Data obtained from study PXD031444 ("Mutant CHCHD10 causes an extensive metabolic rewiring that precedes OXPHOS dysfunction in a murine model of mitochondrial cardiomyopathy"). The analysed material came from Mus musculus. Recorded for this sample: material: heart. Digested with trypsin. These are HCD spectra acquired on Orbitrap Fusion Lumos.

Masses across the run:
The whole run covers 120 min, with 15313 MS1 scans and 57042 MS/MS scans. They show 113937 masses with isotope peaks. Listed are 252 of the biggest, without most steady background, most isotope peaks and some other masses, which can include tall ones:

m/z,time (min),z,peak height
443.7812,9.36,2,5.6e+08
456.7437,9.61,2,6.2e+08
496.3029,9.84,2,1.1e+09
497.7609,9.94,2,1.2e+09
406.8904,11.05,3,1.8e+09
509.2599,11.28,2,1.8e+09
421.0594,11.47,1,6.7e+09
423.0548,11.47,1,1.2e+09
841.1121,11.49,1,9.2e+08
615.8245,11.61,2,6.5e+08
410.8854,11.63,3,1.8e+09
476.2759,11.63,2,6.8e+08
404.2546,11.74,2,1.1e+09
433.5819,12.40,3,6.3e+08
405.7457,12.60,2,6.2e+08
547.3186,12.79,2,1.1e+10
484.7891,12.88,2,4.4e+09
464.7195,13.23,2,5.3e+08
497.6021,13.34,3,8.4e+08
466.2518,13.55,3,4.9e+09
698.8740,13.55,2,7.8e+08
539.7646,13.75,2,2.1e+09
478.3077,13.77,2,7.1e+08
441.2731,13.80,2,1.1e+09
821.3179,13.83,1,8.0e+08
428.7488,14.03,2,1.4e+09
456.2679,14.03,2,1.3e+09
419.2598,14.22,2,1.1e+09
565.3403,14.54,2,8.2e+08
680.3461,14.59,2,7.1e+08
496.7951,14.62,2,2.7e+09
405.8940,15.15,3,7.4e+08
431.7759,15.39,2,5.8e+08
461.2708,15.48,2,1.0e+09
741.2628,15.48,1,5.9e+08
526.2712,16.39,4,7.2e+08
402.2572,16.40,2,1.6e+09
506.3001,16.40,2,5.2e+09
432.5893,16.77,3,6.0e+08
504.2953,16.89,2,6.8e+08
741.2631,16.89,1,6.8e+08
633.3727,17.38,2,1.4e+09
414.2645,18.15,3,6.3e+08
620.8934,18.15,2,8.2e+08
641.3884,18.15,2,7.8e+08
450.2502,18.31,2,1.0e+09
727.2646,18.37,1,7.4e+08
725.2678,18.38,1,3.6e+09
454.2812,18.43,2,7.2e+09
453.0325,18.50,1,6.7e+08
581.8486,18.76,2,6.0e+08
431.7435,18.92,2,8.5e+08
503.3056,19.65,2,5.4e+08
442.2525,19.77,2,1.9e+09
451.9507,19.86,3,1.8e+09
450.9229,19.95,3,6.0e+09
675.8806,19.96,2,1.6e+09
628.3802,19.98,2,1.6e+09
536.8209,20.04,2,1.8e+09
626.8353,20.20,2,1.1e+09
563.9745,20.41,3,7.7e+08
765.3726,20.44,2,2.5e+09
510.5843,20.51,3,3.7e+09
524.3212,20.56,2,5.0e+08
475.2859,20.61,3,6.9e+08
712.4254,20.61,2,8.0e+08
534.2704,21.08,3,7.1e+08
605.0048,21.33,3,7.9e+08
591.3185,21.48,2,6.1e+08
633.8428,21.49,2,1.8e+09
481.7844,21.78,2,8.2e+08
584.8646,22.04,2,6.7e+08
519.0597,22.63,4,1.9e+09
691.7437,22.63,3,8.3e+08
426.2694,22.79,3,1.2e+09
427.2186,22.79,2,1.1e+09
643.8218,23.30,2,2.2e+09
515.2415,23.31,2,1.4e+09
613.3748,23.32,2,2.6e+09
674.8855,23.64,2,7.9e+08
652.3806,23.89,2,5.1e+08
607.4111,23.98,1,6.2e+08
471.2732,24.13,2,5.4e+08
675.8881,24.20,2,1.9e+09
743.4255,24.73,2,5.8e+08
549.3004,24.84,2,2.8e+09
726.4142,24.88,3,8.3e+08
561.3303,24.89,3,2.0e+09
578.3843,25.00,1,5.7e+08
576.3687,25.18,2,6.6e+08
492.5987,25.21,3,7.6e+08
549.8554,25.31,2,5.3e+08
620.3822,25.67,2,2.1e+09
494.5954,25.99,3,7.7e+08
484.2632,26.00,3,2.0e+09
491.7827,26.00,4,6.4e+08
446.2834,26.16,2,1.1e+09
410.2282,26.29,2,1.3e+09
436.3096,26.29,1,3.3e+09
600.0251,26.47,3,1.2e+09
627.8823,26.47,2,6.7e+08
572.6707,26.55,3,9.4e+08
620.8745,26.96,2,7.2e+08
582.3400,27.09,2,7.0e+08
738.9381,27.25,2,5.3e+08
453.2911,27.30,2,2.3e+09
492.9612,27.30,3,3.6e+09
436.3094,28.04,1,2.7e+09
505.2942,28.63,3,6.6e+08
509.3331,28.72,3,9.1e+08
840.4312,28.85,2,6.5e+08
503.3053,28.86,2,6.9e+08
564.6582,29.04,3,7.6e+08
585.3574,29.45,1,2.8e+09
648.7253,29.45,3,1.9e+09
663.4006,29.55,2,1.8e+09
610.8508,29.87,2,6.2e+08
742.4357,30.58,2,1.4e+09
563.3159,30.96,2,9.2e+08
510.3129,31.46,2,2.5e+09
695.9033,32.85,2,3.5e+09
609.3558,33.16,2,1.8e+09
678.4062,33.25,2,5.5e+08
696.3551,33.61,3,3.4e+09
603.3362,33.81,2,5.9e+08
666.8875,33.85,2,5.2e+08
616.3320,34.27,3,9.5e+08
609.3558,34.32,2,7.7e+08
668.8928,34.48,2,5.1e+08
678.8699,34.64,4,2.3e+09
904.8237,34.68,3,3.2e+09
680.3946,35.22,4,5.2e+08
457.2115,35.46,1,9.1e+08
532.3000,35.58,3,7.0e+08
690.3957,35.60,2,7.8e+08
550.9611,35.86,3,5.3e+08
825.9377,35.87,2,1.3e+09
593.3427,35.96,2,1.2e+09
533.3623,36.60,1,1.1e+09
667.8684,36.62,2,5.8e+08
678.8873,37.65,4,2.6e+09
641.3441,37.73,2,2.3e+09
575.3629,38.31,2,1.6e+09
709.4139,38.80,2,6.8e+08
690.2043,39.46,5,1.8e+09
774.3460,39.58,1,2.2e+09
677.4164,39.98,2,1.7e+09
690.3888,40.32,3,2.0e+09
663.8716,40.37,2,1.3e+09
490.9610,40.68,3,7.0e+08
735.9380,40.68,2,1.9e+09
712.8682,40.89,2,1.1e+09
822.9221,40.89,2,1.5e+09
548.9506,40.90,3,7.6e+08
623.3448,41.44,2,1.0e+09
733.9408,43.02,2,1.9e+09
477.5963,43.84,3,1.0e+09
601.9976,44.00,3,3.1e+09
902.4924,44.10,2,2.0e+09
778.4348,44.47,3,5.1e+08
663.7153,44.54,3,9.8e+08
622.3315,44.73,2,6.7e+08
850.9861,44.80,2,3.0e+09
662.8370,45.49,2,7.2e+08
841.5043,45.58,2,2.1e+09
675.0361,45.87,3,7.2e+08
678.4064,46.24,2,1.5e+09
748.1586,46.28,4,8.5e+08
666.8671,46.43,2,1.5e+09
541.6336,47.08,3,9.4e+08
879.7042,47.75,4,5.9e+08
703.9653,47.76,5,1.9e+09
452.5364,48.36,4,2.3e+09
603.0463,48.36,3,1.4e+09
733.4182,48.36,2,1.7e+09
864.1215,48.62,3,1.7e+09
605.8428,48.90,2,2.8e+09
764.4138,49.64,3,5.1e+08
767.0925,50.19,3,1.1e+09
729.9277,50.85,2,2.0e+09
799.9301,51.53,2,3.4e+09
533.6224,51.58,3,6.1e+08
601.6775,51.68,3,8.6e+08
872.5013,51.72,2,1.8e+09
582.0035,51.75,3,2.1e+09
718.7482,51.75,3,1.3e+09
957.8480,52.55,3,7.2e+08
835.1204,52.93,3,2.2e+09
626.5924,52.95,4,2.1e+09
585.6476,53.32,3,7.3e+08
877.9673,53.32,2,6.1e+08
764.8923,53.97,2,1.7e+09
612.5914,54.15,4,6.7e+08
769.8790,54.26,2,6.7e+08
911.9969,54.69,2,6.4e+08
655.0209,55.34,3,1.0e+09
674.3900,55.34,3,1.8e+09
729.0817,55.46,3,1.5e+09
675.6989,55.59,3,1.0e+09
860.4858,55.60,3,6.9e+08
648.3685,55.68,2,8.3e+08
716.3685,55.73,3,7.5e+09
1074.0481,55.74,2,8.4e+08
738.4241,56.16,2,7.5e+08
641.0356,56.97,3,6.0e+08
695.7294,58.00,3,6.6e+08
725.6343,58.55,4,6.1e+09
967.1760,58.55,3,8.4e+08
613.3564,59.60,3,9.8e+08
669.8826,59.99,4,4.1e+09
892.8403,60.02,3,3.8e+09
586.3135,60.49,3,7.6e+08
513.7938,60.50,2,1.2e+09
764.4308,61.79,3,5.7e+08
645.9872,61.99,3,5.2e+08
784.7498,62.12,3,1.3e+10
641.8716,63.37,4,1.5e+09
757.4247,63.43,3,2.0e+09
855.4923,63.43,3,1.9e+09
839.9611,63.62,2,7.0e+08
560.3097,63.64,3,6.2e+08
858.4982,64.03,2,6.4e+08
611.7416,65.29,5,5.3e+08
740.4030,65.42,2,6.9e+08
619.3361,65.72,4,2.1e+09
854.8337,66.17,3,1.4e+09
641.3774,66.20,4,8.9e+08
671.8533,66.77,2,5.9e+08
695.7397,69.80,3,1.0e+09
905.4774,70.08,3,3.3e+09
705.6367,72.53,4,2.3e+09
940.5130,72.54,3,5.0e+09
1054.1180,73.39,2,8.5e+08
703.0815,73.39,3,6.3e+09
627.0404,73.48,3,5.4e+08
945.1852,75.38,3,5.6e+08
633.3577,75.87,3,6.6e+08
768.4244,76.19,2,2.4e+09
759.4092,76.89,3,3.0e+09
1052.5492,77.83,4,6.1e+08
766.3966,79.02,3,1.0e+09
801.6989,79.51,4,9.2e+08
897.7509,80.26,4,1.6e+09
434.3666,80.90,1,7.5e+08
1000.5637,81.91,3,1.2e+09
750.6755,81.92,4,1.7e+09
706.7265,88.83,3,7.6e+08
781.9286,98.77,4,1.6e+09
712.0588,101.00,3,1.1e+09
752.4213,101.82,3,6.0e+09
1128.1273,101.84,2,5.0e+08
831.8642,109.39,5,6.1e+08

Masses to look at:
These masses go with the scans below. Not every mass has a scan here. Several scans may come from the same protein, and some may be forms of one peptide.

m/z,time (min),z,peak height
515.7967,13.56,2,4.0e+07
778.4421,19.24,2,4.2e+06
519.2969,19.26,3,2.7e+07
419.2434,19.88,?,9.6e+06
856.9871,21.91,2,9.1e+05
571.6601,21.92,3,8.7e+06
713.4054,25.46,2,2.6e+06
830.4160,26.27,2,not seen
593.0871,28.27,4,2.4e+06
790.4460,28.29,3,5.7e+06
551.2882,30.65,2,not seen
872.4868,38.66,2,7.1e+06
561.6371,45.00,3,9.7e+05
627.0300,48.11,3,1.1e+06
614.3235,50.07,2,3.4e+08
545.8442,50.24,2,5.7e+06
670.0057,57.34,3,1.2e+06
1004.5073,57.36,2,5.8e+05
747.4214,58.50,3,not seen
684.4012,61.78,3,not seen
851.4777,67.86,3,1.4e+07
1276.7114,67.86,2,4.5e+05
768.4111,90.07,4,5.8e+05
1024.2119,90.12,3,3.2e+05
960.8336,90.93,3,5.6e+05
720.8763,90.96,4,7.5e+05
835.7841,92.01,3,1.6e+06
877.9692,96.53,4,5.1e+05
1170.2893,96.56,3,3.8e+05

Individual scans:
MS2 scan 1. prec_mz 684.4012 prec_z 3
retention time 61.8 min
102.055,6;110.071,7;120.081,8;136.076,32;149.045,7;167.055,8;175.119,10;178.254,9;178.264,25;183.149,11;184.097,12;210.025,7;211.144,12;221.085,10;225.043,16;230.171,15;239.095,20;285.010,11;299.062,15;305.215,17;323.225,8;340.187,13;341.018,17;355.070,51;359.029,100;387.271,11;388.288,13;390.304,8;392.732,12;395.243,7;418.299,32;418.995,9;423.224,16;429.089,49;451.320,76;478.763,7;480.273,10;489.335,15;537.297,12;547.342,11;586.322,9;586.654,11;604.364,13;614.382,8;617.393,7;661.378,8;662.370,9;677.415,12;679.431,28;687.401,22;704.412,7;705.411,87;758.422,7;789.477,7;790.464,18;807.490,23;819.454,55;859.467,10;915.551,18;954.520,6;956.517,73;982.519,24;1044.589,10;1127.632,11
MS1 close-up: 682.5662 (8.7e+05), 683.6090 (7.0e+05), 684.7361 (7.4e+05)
Ranked matches:
* (tmtpro)-IEGTPLETVQK(succ)K(tmtpro) | fairly high
From: NADH dehydrogenase [ubiquinone] 1 beta subcomplex subunit 3 (Ndufb3, Q9CQZ6)
Peak identities:
| m/z | ion |
|---|---|
| 705.411 | b4 |
| 451.320 | y1 |
| 418.299 | b1 |
| 679.431 | y2 |
| 807.490 | y3 |
| 687.401 | b4-18 |
| 790.464 | y3-17 |
| 915.551 | b6 |
| 305.215 | cleaved tag |
| 340.187 | int. PLE |
| 604.364 | b3 |
| 677.415 | a4 |
| 547.342 | b2 |
| 1127.632 | b8-18 |
| 1044.589 | b7 |
| 390.304 | a1 |
| 789.477 | y3-18 |
| 102.055 | E immonium |

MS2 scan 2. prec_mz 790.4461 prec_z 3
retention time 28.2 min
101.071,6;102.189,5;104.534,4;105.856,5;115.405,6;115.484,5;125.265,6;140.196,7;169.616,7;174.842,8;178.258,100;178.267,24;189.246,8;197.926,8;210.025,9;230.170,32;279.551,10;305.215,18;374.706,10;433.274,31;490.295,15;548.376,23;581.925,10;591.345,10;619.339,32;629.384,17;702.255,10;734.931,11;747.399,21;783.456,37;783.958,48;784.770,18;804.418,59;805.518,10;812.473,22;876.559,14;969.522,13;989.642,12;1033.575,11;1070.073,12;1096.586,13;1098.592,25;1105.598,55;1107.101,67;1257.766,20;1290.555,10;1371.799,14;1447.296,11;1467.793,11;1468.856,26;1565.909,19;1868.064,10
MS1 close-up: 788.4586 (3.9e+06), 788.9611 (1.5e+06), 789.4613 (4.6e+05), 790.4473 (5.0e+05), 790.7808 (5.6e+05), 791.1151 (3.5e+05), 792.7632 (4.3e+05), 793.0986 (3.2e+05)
Ranked matches:
* (tmtpro)-QGEQGPPGGPGNIATRPK(tmtpro) | high
From: Muscular LMNA-interacting protein (Mlip, Q5FW52)
Peak identities:
| m/z | ion |
|---|---|
| 804.418 | b5 |
| 783.958 | y13^2+ iso1 |
| 783.456 | y13^2+ |
| 619.339 | b3 |
| 433.274 | b1 |
| 1468.856 | y12 |
| 548.376 | y2 |
| 747.399 | b4 |
| 1257.766 | y9 |
| 1565.909 | y13 |
| 305.215 | cleaved tag |
| 784.770 | p-17^3+ |
| 629.384 | y9^2+ |
| 490.295 | b2 |
| 876.559 | y5 |
| 1371.799 | y11 |
| 989.642 | y6 |
| 734.931 | y12^2+ |
| 805.518 | y4 |
| 591.345 | a3 |
| 101.071 | Q immonium |

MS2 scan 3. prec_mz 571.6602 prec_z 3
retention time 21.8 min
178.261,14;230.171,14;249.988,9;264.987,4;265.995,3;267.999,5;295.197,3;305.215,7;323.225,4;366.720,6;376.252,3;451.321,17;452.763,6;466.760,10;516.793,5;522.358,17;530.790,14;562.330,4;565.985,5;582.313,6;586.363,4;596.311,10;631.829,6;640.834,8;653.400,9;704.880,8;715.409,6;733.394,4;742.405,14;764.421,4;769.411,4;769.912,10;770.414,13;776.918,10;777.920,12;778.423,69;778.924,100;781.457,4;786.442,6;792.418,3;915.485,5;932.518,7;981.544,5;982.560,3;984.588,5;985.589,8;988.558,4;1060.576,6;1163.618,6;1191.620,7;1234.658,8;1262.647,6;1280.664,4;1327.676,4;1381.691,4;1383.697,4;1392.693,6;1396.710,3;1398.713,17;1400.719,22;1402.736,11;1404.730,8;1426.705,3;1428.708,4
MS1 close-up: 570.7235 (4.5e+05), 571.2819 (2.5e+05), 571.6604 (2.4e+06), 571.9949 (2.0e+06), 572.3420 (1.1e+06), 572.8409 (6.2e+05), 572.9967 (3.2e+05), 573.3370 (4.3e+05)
Ranked matches:
* (tmtpro)-ARAEAEQMAK(tmtpro) | high
From: Flotillin-1 (Flot1, O08917)
Peak identities:
| m/z | ion |
|---|---|
| 522.358 | y2 |
| 451.321 | y1 |
| 530.790 | b7^2+ |
| 596.311 | b8^2+ |
| 466.760 | b6^2+ |
| 653.400 | y3 |
| 1234.658 | a9 |
| 1191.620 | b8 |
| 932.518 | b6 |
| 305.215 | cleaved tag |
| 715.409 | b4-17 |
| 1262.647 | b9 |
| 366.720 | b4^2+ |
| 786.442 | b5-17 |
| 1163.618 | y8-18 |
| 582.313 | y8-18^2+ |
| 631.829 | b9^2+ |
| 1060.576 | b7 |
| 565.985 | p-17^3+ |
| 981.544 | y6 |
| 915.485 | b6-17 |
| 781.457 | y4 |
| 586.363 | b3-17 |
| 376.252 | b1 |

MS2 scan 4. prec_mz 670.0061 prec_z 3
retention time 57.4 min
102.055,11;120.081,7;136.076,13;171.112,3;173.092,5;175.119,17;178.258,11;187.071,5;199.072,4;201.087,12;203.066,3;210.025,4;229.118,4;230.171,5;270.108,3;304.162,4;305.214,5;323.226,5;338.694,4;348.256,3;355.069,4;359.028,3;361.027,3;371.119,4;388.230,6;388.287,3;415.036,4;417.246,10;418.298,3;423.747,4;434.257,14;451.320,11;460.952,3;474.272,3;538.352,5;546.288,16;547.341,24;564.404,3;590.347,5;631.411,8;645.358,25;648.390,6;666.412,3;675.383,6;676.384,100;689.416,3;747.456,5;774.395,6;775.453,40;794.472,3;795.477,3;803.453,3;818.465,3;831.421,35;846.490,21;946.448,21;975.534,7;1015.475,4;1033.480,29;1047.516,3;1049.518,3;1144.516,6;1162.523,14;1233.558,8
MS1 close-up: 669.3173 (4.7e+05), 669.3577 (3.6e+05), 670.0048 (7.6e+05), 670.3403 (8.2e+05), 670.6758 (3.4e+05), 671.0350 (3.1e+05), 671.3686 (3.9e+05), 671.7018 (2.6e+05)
Ranked matches:
* (tmtpro)-ELEVAESDGQ(deam)VELER | high
From: Hsp90 co-chaperone Cdc37 (Cdc37, Q61081)
Peak identities:
| m/z | ion |
|---|---|
| 676.384 | b3 |
| 775.453 | b4 |
| 831.421 | y7 |
| 1033.480 | y9 |
| 645.358 | y5 |
| 547.341 | b2 |
| 846.490 | b5 |
| 946.448 | y8 |
| 175.119 | y1 |
| 546.288 | y4 |
| 434.257 | b1 |
| 1162.523 | y10 |
| 201.087 | int. AE |
| 102.055 | E immonium |
| 417.246 | y3 |
| 1233.558 | y11 |
| 975.534 | b6 |
| 1144.516 | y10-18 |
| 648.390 | a3 |
| 774.395 | y6 |
| 305.214 | cleaved tag |
| 187.071 | int. GQ(deam) |
| 173.092 | int. AE-28 |
| 747.456 | a4 |
| 304.162 | y2 |
| 229.118 | int. EV |
| 1015.475 | y9-18 |
| 203.066 | int. SD |
| 171.112 | int. VA |

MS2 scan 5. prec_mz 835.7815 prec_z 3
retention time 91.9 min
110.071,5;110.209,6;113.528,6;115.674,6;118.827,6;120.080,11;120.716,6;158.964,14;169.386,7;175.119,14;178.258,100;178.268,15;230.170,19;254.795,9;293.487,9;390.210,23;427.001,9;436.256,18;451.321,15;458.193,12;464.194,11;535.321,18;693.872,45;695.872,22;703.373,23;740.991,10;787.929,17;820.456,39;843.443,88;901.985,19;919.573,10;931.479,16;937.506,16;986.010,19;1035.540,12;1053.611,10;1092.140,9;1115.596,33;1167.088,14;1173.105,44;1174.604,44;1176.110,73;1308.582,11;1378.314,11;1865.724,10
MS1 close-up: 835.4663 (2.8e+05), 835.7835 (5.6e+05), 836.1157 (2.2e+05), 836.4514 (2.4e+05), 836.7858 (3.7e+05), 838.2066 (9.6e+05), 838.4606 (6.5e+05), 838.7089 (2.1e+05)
Ranked matches:
* (tmtpro)-MVLGDIADRDAIVEALETNR | high
From: SNF-related serine/threonine-protein kinase (Snrk, Q8VDU5)
Peak identities:
| m/z | ion |
|---|---|
| 843.443 | y15^2+ |
| 693.872 | y12^2+ |
| 820.456 | b5 |
| 1115.596 | y10 |
| 390.210 | y3 |
| 703.373 | y6 |
| 695.872 | b10^2+ |
| 901.985 | b14^2+ |
| 986.010 | y18^2+ |
| 436.256 | b1 |
| 535.321 | b2 |
| 787.929 | b12^2+ |
| 931.479 | y8 |
| 937.506 | b15^2+ |
| 175.119 | y1 |
| 1035.540 | y19^2+ |

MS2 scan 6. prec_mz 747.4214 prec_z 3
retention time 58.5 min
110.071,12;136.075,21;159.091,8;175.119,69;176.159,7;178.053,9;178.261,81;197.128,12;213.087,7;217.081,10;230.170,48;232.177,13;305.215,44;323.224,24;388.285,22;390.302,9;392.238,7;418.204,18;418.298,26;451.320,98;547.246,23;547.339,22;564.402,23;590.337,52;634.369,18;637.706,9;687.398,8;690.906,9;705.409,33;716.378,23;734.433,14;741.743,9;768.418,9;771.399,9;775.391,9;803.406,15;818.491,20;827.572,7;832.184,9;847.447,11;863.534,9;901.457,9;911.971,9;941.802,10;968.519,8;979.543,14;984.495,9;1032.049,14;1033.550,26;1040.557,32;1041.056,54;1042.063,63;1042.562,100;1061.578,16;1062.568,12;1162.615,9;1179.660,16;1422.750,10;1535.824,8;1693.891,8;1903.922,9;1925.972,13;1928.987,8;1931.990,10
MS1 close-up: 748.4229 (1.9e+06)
Ranked matches:
* (tmtpro)-LESALQDTVK(tmtpro)EQDR | high
From: Inhibitor of nuclear factor kappa-B kinase subunit beta (Ikbkb, O88351)
Peak identities:
| m/z | ion |
|---|---|
| 175.119 | y1 |
| 590.337 | y7^2+ |
| 305.215 | cleaved tag |
| 705.409 | b4 |
| 1033.550 | b13^2+ |
| 418.298 | b1 |
| 547.246 | y4 |
| 547.339 | b2 |
| 818.491 | b5 |
| 418.204 | y3 |
| 634.369 | b3 |
| 1179.660 | y7 |
| 1061.578 | b7 |
| 979.543 | y5 |
| 847.447 | y12^2+ |
| 1422.750 | y9 |
| 390.302 | a1 |
| 741.743 | p-17^3+ |
| 911.971 | y13^2+ |
| 1162.615 | b8 |
| 768.418 | y10^2+ |
| 1693.891 | y12 |
| 687.398 | b4-18 |
| 1535.824 | y10 |

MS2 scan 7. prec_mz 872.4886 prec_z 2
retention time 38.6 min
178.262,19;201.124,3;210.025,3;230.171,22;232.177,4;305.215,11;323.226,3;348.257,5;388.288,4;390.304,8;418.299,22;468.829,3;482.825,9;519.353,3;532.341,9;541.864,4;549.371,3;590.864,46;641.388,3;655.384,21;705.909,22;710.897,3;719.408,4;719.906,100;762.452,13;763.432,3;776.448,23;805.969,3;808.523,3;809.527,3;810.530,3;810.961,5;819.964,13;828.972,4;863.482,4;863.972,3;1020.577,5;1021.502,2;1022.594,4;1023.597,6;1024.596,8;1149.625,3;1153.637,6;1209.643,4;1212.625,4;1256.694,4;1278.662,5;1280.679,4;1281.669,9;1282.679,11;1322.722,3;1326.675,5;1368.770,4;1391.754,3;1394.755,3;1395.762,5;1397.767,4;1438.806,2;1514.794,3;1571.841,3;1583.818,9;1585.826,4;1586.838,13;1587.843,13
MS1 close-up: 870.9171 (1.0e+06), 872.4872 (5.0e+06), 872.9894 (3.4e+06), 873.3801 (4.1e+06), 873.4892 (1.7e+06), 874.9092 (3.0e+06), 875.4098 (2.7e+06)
Ranked matches:
* (tmtpro)-LNK(tmtpro)TDEEISS | high
From: Syntaxin-binding protein 1 (Stxbp1, O08599)
Peak identities:
| m/z | ion |
|---|---|
| 719.906 | b7^2+ |
| 590.864 | b5^2+ |
| 776.448 | b8^2+ |
| 418.299 | b1 |
| 655.384 | b6^2+ |
| 819.964 | b9^2+ |
| 305.215 | cleaved tag |
| 532.341 | b2 |
| 390.304 | a1 |
| 1326.675 | y9 |
| 810.961 | b9-18^2+ |
| 1212.625 | y8 |
| 863.482 | p-18^2+ |
| 763.432 | int. NK(tmtpro)TD |
| 201.124 | int. IS |
| 710.897 | b7-18^2+ |
| 863.972 | p-17^2+ |
| 1438.806 | b7 |

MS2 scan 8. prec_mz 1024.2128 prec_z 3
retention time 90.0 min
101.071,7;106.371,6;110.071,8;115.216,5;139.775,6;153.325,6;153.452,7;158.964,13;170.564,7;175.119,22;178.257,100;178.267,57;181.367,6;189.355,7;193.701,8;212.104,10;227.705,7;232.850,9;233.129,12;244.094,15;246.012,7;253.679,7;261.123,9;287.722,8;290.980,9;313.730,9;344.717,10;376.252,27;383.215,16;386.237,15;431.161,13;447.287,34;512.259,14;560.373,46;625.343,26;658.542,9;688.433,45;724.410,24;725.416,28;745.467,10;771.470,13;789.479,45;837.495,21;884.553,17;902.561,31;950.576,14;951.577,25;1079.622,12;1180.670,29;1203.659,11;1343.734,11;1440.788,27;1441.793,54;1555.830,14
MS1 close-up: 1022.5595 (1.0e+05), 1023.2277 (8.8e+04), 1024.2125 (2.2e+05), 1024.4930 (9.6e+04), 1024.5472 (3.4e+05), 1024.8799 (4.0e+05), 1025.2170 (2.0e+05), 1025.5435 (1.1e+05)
Ranked matches:
* (tmtpro)-AALQTIGEDQGQNPYTELLVLEAHR | high
From: WD repeat-containing protein 41 (Wdr41, Q3UDP0)
Peak identities:
| m/z | ion |
|---|---|
| 560.373 | b3 |
| 789.479 | b5 |
| 688.433 | b4 |
| 447.287 | b2 |
| 902.561 | b6 |
| 1180.670 | y10 |
| 1440.788 | y12 |
| 376.252 | b1 |
| 625.343 | y5 |
| 724.410 | y6 |
| 175.119 | y1 |
| 837.495 | y7 |
| 884.553 | b6-18 |
| 383.215 | y3 |
| 244.094 | int. DQ |
| 950.576 | y8 |
| 512.259 | y4 |
| 771.470 | b5-18 |
| 233.129 | int. PY-28 |
| 1079.622 | y9 |
| 1203.659 | b9 |
| 1343.734 | y11 |
| 212.104 | int. NP |
| 261.123 | int. PY |
| 110.071 | H immonium |
| 101.071 | Q immonium |

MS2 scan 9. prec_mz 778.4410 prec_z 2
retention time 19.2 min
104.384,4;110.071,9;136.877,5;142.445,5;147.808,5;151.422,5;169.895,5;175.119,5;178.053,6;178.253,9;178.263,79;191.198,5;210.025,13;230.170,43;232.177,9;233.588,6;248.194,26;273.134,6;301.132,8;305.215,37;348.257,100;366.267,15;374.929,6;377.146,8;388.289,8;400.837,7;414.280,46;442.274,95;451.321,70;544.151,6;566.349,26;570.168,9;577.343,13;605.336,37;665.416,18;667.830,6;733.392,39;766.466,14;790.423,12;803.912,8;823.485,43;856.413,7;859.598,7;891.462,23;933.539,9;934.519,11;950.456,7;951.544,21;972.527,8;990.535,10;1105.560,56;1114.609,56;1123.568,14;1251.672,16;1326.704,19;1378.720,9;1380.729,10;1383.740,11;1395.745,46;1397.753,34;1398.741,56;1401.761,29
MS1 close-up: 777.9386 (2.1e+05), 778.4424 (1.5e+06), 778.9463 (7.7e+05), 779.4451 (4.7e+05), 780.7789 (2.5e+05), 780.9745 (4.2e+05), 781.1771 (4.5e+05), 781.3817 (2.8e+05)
Ranked matches:
* (tmtpro)-HYQGTVDK(tmtpro) | high
From: Syntaxin-binding protein 1 (Stxbp1, O08599)
Peak identities:
| m/z | ion |
|---|---|
| 442.274 | b1 |
| 451.321 | y1 |
| 1105.560 | b7 |
| 1114.609 | y7 |
| 414.280 | a1 |
| 823.485 | y5 |
| 733.392 | b3 |
| 305.215 | cleaved tag |
| 605.336 | b2 |
| 566.349 | y2 |
| 891.462 | b5 |
| 951.544 | y6 |
| 665.416 | y3 |
| 766.466 | y4 |
| 577.343 | a2 |
| 790.423 | b4 |
| 934.519 | y6-17 |
| 990.535 | b6 |
| 110.071 | H immonium |
| 933.539 | y6-18 |
| 972.527 | b6-18 |

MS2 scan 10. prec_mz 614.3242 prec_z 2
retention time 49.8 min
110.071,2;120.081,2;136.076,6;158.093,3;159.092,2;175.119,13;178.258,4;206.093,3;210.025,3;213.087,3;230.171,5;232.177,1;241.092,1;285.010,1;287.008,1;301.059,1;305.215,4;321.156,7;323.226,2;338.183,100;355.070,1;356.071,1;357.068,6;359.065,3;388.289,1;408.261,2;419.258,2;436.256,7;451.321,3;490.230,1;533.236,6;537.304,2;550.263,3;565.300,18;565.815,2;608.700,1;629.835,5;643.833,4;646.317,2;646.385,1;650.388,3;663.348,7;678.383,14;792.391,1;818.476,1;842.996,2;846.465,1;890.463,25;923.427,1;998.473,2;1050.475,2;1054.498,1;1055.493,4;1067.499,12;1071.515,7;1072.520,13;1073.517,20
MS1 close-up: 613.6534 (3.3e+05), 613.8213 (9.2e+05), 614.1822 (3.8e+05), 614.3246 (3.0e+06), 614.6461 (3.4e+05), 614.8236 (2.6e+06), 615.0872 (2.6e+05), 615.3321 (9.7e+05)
Ranked matches:
* (tmtpro)-MELPDYR | high
From: NADH dehydrogenase [ubiquinone] 1 beta subcomplex subunit 3 (Ndufb3, Q9CQZ6)
Peak identities:
| m/z | ion |
|---|---|
| 338.183 | y2 |
| 890.463 | b5 |
| 565.300 | b2 |
| 678.383 | b3 |
| 175.119 | y1 |
| 321.156 | y2-17 |
| 663.348 | y5 |
| 436.256 | b1 |
| 533.236 | y4-17 |
| 136.076 | Y immonium |
| 305.215 | cleaved tag |
| 650.388 | a3 |
| 550.263 | y4 |
| 213.087 | int. PD |
| 158.093 | y1-17 |
| 537.304 | a2 |
| 408.261 | a1 |
| 646.317 | y5-17 |
| 792.391 | y6 |

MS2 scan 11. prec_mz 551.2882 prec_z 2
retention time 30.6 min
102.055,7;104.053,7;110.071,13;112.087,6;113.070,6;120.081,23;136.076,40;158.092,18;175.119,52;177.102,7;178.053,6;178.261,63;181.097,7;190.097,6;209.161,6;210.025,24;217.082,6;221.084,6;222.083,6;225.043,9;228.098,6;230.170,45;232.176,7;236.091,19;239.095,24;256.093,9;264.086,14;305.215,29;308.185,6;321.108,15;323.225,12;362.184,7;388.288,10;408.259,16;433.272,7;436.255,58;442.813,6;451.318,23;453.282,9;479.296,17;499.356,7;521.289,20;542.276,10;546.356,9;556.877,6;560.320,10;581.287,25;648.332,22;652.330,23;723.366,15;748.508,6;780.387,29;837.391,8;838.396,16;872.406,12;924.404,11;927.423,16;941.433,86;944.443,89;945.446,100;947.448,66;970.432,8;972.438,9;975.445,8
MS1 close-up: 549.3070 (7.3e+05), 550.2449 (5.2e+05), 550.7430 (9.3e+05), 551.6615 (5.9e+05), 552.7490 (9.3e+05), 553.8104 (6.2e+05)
Ranked matches:
* (tmtpro)-SEMAGFR | fairly high
From: Alanine--tRNA ligase, mitochondrial (Aars2, Q14CH7)
Peak identities:
| m/z | ion |
|---|---|
| 175.119 | y1 |
| 305.215 | cleaved tag |
| 780.387 | b5 |
| 581.287 | y5 |
| 652.330 | b3 |
| 120.081 | F immonium |
| 521.289 | b2 |
| 158.092 | y1-17 |
| 723.366 | b4 |
| 104.053 | M immonium |
| 102.055 | E immonium |
| 362.184 | y3-17 |
| 112.087 | R-17 immonium |

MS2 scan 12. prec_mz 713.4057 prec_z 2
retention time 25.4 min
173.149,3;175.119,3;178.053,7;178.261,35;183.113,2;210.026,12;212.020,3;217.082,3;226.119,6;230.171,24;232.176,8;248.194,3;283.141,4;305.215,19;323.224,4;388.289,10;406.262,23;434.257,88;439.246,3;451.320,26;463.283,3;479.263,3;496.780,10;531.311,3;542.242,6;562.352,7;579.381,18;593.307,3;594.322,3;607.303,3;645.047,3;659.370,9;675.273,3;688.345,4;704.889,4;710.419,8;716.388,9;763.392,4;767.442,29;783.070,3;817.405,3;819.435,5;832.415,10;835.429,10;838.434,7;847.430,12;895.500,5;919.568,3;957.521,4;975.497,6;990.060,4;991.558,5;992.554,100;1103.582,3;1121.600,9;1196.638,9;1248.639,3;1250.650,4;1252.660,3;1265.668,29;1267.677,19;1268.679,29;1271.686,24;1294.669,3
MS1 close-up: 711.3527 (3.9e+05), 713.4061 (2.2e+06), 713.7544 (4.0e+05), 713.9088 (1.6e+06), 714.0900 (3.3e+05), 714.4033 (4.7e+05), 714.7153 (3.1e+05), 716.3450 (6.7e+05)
Ranked matches:
* (tmtpro)-EPQGMQK(tmtpro) | high
From: Muscular LMNA-interacting protein (Mlip, Q5FW52)
Peak identities:
| m/z | ion |
|---|---|
| 992.554 | y6 |
| 434.257 | b1 |
| 767.442 | y4 |
| 451.320 | y1 |
| 406.262 | a1 |
| 305.215 | cleaved tag |
| 579.381 | y2 |
| 847.430 | b5 |
| 496.780 | y6^2+ |
| 716.388 | b4 |
| 659.370 | b3 |
| 710.419 | y3 |
| 562.352 | y2-17 |
| 975.497 | b6 |
| 226.119 | int. PQ |
| 542.242 | int. PQGMQ |
| 895.500 | y5 |
| 819.435 | a5 |
| 283.141 | int. PQG |
| 704.889 | p-17^2+ |
| 531.311 | b2 |

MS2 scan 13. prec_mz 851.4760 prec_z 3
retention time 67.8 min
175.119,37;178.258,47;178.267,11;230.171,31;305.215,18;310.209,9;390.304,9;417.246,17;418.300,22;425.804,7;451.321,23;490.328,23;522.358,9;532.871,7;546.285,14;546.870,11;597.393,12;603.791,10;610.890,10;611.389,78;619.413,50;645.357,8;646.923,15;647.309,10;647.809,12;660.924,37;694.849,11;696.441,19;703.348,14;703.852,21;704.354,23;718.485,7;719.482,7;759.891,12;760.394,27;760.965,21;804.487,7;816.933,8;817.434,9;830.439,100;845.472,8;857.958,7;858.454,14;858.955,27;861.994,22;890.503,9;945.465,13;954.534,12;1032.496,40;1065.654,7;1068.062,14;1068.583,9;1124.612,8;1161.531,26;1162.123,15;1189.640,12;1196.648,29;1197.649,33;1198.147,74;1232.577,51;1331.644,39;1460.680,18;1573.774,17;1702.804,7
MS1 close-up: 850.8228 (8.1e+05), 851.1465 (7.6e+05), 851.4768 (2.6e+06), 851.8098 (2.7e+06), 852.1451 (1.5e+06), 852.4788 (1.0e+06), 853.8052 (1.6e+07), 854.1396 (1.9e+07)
Compared with scan 4, this peptide measures about 544.41 Da heavier. The peaks in common include that scan's y1, y3, y4 and y5.
Ranked matches:
* (tmtpro)-LK(tmtpro)ELEVAESDGQVELER | high
From: Hsp90 co-chaperone Cdc37 (Cdc37, Q61081)
Peak identities:
| m/z | ion |
|---|---|
| 830.439 | y7 |
| 611.389 | b5^2+ |
| 1232.577 | y11 |
| 1032.496 | y9 |
| 1331.644 | y12 |
| 175.119 | y1 |
| 660.924 | b6^2+ |
| 1161.531 | y10 |
| 490.328 | b3^2+ |
| 418.300 | b1 |
| 861.994 | b10^2+ |
| 760.965 | b8^2+ |
| 696.441 | b7^2+ |
| 1460.680 | y13 |
| 305.215 | cleaved tag |
| 417.246 | y3 |
| 1573.774 | y14 |
| 546.285 | y4 |
| 1068.062 | y16^2+ |
| 945.465 | y8 |
| 954.534 | b12^2+ |
| 546.870 | b4^2+ |
| 1068.583 | b14^2+ |
| 390.304 | a1 |
| 890.503 | b11^2+ |
| 645.357 | y5 |
| 845.472 | p-18^3+ |
| 1702.804 | y15 |
| 804.487 | b9^2+ |
| 425.804 | b2^2+ |

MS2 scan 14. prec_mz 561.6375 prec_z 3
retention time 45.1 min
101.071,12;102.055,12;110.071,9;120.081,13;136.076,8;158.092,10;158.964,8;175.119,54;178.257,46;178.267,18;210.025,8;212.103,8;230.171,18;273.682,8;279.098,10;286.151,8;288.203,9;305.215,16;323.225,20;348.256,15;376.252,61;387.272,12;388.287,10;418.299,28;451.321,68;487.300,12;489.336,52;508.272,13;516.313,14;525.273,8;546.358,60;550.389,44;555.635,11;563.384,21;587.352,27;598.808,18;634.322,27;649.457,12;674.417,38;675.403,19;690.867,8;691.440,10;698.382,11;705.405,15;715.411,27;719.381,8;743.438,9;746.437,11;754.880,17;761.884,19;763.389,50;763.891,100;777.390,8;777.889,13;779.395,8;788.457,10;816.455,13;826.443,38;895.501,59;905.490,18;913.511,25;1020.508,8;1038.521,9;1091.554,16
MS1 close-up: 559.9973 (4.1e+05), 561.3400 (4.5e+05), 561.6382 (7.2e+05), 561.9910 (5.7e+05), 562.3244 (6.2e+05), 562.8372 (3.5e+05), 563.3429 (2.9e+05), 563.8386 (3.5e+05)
Ranked matches:
* (tmtpro)-MRGEAEAFAIGAR | high
From: Flotillin-1 (Flot1, O08917)
Peak identities:
| m/z | ion |
|---|---|
| 175.119 | y1 |
| 634.322 | b9^2+ |
| 598.808 | b8^2+ |
| 905.490 | y9 |
| 1091.554 | y11 |
| 305.215 | cleaved tag |
| 705.405 | y7 |
| 120.081 | F immonium |
| 102.055 | E immonium |
| 487.300 | y5 |
| 555.635 | p-18^3+ |
| 158.092 | y1-17 |
| 286.151 | y3-17 |
| 719.381 | b11^2+ |
| 690.867 | b10^2+ |
| 525.273 | b7^2+ |

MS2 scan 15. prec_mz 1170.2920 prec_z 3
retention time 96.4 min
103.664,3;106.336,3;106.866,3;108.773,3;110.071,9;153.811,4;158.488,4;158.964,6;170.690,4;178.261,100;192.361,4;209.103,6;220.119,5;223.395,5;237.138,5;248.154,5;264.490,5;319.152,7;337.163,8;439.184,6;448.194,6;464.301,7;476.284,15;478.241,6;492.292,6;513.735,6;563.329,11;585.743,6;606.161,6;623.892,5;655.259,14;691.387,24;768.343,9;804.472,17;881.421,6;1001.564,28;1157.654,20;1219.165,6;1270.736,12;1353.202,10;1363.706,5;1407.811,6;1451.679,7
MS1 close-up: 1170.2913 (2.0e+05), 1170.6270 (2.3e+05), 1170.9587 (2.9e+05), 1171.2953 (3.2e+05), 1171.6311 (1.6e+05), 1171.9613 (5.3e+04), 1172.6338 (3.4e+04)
Ranked matches:
* LIQHAQIPPEDSEIITNMAHLGVPIVTDSTLR | fairly high
From: Syntaxin-binding protein 1 (Stxbp1, O08599)
Peak identities:
| m/z | ion |
|---|---|
| 1001.564 | y9 |
| 691.387 | b6 |
| 1157.654 | y11 |
| 804.472 | b7 |
| 476.284 | y4 |
| 655.259 | int. PPEDSE |
| 1270.736 | y12 |
| 563.329 | b5 |
| 1353.202 | y25^2+ |
| 110.071 | H immonium |
| 337.163 | int. QHA |
| 464.301 | a4 |
| 439.184 | int. PPED |
| 492.292 | b4 |

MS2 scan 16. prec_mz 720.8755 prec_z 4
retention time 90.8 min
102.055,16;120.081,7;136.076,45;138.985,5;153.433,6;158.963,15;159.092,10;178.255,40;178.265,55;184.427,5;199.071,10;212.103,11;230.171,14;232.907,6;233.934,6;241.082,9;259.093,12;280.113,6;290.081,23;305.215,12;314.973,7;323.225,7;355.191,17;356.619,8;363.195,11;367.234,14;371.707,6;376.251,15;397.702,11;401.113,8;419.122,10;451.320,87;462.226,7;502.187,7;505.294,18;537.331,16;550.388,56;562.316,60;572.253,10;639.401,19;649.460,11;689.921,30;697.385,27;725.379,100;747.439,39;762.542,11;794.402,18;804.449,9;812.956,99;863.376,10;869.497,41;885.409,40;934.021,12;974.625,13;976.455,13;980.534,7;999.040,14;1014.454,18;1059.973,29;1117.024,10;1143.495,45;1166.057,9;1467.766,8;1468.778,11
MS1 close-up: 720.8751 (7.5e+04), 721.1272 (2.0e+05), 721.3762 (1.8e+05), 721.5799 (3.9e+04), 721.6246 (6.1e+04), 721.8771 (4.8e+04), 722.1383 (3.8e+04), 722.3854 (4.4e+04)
Ranked matches:
* (tmtpro)-AEGYC(cam)EELMDTFRPDIVVK(tmtpro) | high
From: F-box only protein 6 (Fbxo6, Q9QZN4)
Peak identities:
| m/z | ion |
|---|---|
| 725.379 | b4 |
| 812.956 | y11^2+ |
| 451.320 | y1 |
| 562.316 | b3 |
| 550.388 | y2 |
| 136.076 | Y immonium |
| 1143.495 | b7 |
| 869.497 | y12^2+ |
| 885.409 | b5 |
| 747.439 | y10^2+ |
| 689.921 | y9^2+ |
| 1059.973 | b15^2+ |
| 697.385 | a4 |
| 290.081 | int. C(cam)E |
| 639.401 | y8^2+ |
| 1014.454 | b6 |
| 505.294 | b2 |
| 102.055 | E immonium |
| 376.251 | b1 |
| 974.625 | y6 |
| 934.021 | y13^2+ |
| 305.215 | cleaved tag |
| 259.093 | int. EE |
| 649.460 | y3 |
| 762.542 | y4 |
| 419.122 | int. C(cam)EE |
| 1166.057 | b17^2+ |
| 804.449 | y11-17^2+ |
| 241.082 | int. EE-18 |
| 401.113 | int. C(cam)EE-18 |
| 120.081 | F immonium |

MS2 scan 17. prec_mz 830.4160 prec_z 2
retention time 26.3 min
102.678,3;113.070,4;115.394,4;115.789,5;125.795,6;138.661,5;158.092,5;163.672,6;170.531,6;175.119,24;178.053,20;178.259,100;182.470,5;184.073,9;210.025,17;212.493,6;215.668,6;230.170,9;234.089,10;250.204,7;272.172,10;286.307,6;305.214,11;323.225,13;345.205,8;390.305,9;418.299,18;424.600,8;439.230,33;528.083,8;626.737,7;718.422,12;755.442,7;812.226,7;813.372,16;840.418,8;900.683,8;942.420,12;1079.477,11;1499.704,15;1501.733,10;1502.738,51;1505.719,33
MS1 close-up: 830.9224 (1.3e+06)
Ranked matches:
* (tmtpro)-LYHEATSDTYR | fairly high
From: Transmembrane protein 70, mitochondrial (Tmem70, Q921N7)
Peak identities:
| m/z | ion |
|---|---|
| 439.230 | y3 |
| 175.119 | y1 |
| 418.299 | b1 |
| 813.372 | y7 |
| 942.420 | y8 |
| 718.422 | b3 |
| 1079.477 | y9 |
| 305.214 | cleaved tag |
| 390.305 | a1 |
| 158.092 | y1-17 |

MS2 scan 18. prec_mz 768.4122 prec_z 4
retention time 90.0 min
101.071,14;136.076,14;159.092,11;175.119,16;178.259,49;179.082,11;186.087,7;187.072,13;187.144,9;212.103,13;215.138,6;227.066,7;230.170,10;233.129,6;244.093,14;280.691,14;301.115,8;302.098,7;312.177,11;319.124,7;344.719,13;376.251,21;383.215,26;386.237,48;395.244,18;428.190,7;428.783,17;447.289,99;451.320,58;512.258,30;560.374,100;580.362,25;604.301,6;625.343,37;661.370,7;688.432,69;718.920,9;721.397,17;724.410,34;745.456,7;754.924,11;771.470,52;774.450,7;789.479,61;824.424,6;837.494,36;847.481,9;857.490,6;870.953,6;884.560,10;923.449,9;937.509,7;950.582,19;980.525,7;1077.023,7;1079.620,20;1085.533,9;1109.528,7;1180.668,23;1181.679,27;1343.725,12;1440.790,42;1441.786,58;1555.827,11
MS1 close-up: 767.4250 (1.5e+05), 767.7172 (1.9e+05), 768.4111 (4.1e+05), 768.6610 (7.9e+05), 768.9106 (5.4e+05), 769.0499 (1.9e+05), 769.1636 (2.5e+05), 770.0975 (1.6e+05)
Same neutral mass as scan 8, at another charge and at about the same time. Recurring here: scan 8's y5, y6, y7, y8, y9, y10, y11 and y12.
Ranked matches:
* (tmtpro)-AALQTIGEDQGQNPYTELLVLEAHR | high
From: WD repeat-containing protein 41 (Wdr41, Q3UDP0)
Peak identities:
| m/z | ion |
|---|---|
| 560.374 | b3 |
| 447.289 | b2 |
| 688.432 | b4 |
| 789.479 | b5 |
| 1441.786 | y12 iso1 |
| 771.470 | b5-18 |
| 1440.790 | y12 |
| 625.343 | y5 |
| 837.494 | y7 |
| 724.410 | y6 |
| 512.258 | y4 |
| 1181.679 | y10 iso1 |
| 383.215 | y3 |
| 1180.668 | y10 |
| 376.251 | b1 |
| 1079.620 | y9 |
| 950.582 | y8 |
| 175.119 | y1 |
| 136.076 | Y immonium |
| 101.071 | Q immonium |
| 244.093 | int. DQ |
| 212.103 | int. NP |
| 187.072 | int. GE |
| 1343.725 | y11 |
| 312.177 | y2 |
| 884.560 | b6-18 |
| 187.144 | int. TI-28 |
| 301.115 | int. DQG |
| 302.098 | int. GED |
| 428.190 | int. QGQN |
| 186.087 | int. QG |
| 215.138 | int. TI |
| 604.301 | int. PYTEL |

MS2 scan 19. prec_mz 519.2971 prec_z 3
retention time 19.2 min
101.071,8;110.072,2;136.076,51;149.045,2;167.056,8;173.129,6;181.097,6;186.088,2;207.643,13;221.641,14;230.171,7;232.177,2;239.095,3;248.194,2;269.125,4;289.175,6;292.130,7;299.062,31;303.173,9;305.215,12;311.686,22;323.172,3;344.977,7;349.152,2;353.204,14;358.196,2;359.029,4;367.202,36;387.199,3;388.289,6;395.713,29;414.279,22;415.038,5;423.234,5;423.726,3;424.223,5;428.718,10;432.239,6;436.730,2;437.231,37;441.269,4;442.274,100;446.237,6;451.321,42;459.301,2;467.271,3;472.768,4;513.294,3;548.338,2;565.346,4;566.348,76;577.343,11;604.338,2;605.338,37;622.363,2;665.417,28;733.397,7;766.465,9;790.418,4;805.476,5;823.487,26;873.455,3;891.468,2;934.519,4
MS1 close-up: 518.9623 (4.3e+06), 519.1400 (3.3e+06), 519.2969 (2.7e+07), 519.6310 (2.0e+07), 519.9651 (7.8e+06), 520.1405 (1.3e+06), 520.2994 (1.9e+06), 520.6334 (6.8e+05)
Same neutral mass as scan 9, at another charge and at about the same time. The peaks in common include that scan's b3, b4, b5, y1, y2, y3, y4 and y5.
Ranked matches:
* (tmtpro)-HYQGTVDK(tmtpro) | high
From: Syntaxin-binding protein 1 (Stxbp1, O08599)
Peak identities:
| m/z | ion |
|---|---|
| 442.274 | b1 |
| 566.348 | y2 |
| 136.076 | Y immonium |
| 451.321 | y1 |
| 605.338 | b2 |
| 437.231 | b5-18^2+ |
| 367.202 | b3^2+ |
| 395.713 | b4^2+ |
| 665.417 | y3 |
| 823.487 | y5 |
| 414.279 | a1 |
| 221.641 | b1^2+ |
| 305.215 | cleaved tag |
| 577.343 | a2 |
| 303.173 | b2^2+ |
| 766.465 | y4 |
| 101.071 | Q immonium |
| 292.130 | int. YQ |
| 733.397 | b3 |
| 446.237 | b5^2+ |
| 805.476 | y5-18 |
| 790.418 | b4 |
| 934.519 | y6-17 |
| 467.271 | y6-18^2+ |
| 387.199 | b4-17^2+ |
| 513.294 | p-18^3+ |
| 873.455 | b5-18 |
| 110.072 | H immonium |
| 358.196 | b3-18^2+ |
| 186.088 | int. QG |
| 349.152 | int. YQG |
| 548.338 | y2-18 |
| 891.468 | b5 |

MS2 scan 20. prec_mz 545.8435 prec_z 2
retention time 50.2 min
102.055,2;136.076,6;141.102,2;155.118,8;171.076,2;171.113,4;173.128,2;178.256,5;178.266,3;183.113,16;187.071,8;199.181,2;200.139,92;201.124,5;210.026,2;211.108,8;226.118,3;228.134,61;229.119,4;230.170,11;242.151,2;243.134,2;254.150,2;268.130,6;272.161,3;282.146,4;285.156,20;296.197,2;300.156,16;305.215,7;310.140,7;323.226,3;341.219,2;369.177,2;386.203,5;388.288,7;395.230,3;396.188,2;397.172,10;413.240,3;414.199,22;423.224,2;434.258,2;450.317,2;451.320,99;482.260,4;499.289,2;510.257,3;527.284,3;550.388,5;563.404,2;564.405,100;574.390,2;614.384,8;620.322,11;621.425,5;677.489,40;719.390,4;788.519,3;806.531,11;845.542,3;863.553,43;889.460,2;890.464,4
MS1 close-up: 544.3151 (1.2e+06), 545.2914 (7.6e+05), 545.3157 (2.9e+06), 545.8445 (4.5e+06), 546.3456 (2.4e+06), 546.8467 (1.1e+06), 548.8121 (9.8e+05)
Ranked matches:
* NLGEILK(tmtpro) | low
* NLGEIIK(tmtpro) | low
From: Xin actin-binding repeat-containing protein 2 (Xirp2, Q4U4S6) (or a close relative)
Peak identities under the best match:
| m/z | ion |
|---|---|
| 564.405 | y2 |
| 451.320 | y1 |
| 200.139 | a2 |
| 228.134 | b2 |
| 863.553 | y5 |
| 677.489 | y3 |
| 414.199 | b4 |
| 285.156 | b3 |
| 300.156 | int. LGE |
| 806.531 | y4 |
| 397.172 | b4-17 |
| 187.071 | int. GE |
| 211.108 | b2-17 |
| 305.215 | cleaved tag |
| 268.130 | b3-17 |
| 386.203 | a4 |
| 282.146 | int. LGE-18 |
| 171.113 | int. LG |
| 845.542 | y5-18 |
| 788.519 | y4-18 |
| 510.257 | b5-17 |
| 413.240 | int. LGEI |
| 527.284 | b5 |
| 102.055 | E immonium |
| 499.289 | a5 |
| 396.188 | b4-18 |
| 243.134 | int. EI |

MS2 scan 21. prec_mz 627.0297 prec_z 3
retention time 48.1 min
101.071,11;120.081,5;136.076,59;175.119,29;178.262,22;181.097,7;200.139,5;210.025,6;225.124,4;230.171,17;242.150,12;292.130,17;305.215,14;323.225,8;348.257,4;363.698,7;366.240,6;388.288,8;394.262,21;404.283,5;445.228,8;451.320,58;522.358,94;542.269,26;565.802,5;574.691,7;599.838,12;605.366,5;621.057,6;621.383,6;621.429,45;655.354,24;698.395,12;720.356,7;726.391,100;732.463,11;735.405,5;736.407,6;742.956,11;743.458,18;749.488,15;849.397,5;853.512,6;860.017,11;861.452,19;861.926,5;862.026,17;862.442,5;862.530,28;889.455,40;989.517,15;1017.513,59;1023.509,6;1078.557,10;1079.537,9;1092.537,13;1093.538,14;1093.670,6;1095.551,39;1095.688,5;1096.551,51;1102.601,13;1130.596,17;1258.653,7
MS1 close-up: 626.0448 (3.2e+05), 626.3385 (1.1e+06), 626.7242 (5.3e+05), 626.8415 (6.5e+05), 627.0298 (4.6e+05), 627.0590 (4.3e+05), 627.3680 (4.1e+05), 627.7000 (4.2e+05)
Ranked matches:
* RAQADLAYQLQVAK(tmtpro) | high
From: Flotillin-1 (Flot1, O08917)
Peak identities:
| m/z | ion |
|---|---|
| 726.391 | b7 |
| 522.358 | y2 |
| 136.076 | Y immonium |
| 1017.513 | b9 |
| 451.320 | y1 |
| 621.429 | y3 |
| 889.455 | b8 |
| 542.269 | b5 |
| 655.354 | b6 |
| 292.130 | int. YQ |
| 1130.596 | b10 |
| 749.488 | y4 |
| 989.517 | a9 |
| 305.215 | cleaved tag |
| 1102.601 | a10 |
| 242.150 | int. QL |
| 698.395 | a7 |
| 101.071 | Q immonium |
| 732.463 | y4-17 |
| 445.228 | b8^2+ |
| 1258.653 | b11 |
| 363.698 | b7^2+ |
| 565.802 | b10^2+ |

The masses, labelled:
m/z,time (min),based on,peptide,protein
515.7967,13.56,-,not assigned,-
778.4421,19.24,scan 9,(tmtpro)-HYQGTVDK(tmtpro),Stxbp1
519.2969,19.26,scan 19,(tmtpro)-HYQGTVDK(tmtpro),Stxbp1
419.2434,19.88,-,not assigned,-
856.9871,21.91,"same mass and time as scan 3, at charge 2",(tmtpro)-ARAEAEQMAK(tmtpro),Flot1
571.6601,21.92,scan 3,(tmtpro)-ARAEAEQMAK(tmtpro),Flot1
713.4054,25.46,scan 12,(tmtpro)-EPQGMQK(tmtpro),Mlip
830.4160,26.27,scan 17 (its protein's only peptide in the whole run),(tmtpro)-LYHEATSDTYR,Tmem70 (rests on one peptide)
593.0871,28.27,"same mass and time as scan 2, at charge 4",(tmtpro)-QGEQGPPGGPGNIATRPK(tmtpro),Mlip
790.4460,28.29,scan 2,(tmtpro)-QGEQGPPGGPGNIATRPK(tmtpro),Mlip
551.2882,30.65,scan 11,(tmtpro)-SEMAGFR,Aars2
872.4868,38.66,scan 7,(tmtpro)-LNK(tmtpro)TDEEISS,Stxbp1
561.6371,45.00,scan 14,(tmtpro)-MRGEAEAFAIGAR,Flot1
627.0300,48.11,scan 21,RAQADLAYQLQVAK(tmtpro),Flot1
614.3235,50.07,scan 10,(tmtpro)-MELPDYR,Ndufb3
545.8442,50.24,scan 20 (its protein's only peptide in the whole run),NLGEILK(tmtpro) (I or L uncertain),Xirp2 (or a close relative) (rests on one peptide)
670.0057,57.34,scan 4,(tmtpro)-ELEVAESDGQ(deam)VELER,Cdc37
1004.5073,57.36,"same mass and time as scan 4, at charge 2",(tmtpro)-ELEVAESDGQ(deam)VELER,Cdc37
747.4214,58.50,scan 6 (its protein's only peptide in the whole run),(tmtpro)-LESALQDTVK(tmtpro)EQDR,Ikbkb (rests on one peptide)
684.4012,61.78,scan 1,(tmtpro)-IEGTPLETVQK(succ)K(tmtpro),Ndufb3
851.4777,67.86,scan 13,(tmtpro)-LK(tmtpro)ELEVAESDGQVELER,Cdc37
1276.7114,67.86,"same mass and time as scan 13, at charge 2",(tmtpro)-LK(tmtpro)ELEVAESDGQVELER,Cdc37
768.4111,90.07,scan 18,(tmtpro)-AALQTIGEDQGQNPYTELLVLEAHR,Wdr41
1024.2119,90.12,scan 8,(tmtpro)-AALQTIGEDQGQNPYTELLVLEAHR,Wdr41
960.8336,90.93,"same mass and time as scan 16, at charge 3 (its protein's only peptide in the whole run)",(tmtpro)-AEGYC(cam)EELMDTFRPDIVVK(tmtpro),Fbxo6 (rests on one peptide)
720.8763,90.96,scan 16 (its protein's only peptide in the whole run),(tmtpro)-AEGYC(cam)EELMDTFRPDIVVK(tmtpro),Fbxo6 (rests on one peptide)
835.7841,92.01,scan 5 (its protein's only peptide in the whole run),(tmtpro)-MVLGDIADRDAIVEALETNR,Snrk (rests on one peptide)
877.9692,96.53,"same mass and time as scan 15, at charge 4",LIQHAQIPPEDSEIITNMAHLGVPIVTDSTLR,Stxbp1
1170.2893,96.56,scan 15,LIQHAQIPPEDSEIITNMAHLGVPIVTDSTLR,Stxbp1

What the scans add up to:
- Scans 1 and 10: 2 peptides of NADH dehydrogenase [ubiquinone] 1 beta subcomplex subunit 3 (Ndufb3, Q9CQZ6). These scans cover residues 20-26 and 30-41 of its 104 residues.
- Scans 2 and 12: 2 peptides of Muscular LMNA-interacting protein (Mlip, Q5FW52). These scans cover residues 109-115 and 139-156 of its 967 residues.
- Scans 3, 14 and 21: 3 peptides of Flotillin-1 (Flot1, O08917). These scans cover residues 231-244 and 318-340 of its 428 residues.
- Scans 4 and 13: 2 peptides of Hsp90 co-chaperone Cdc37 (Cdc37, Q61081). These scans cover residues 68-84 of its 379 residues.
- Scans 7, 9, 15 and 19: 3 peptides of Syntaxin-binding protein 1 (Stxbp1, O08599). These scans cover residues 357-364, 426-457 and 585-594 of its 594 residues.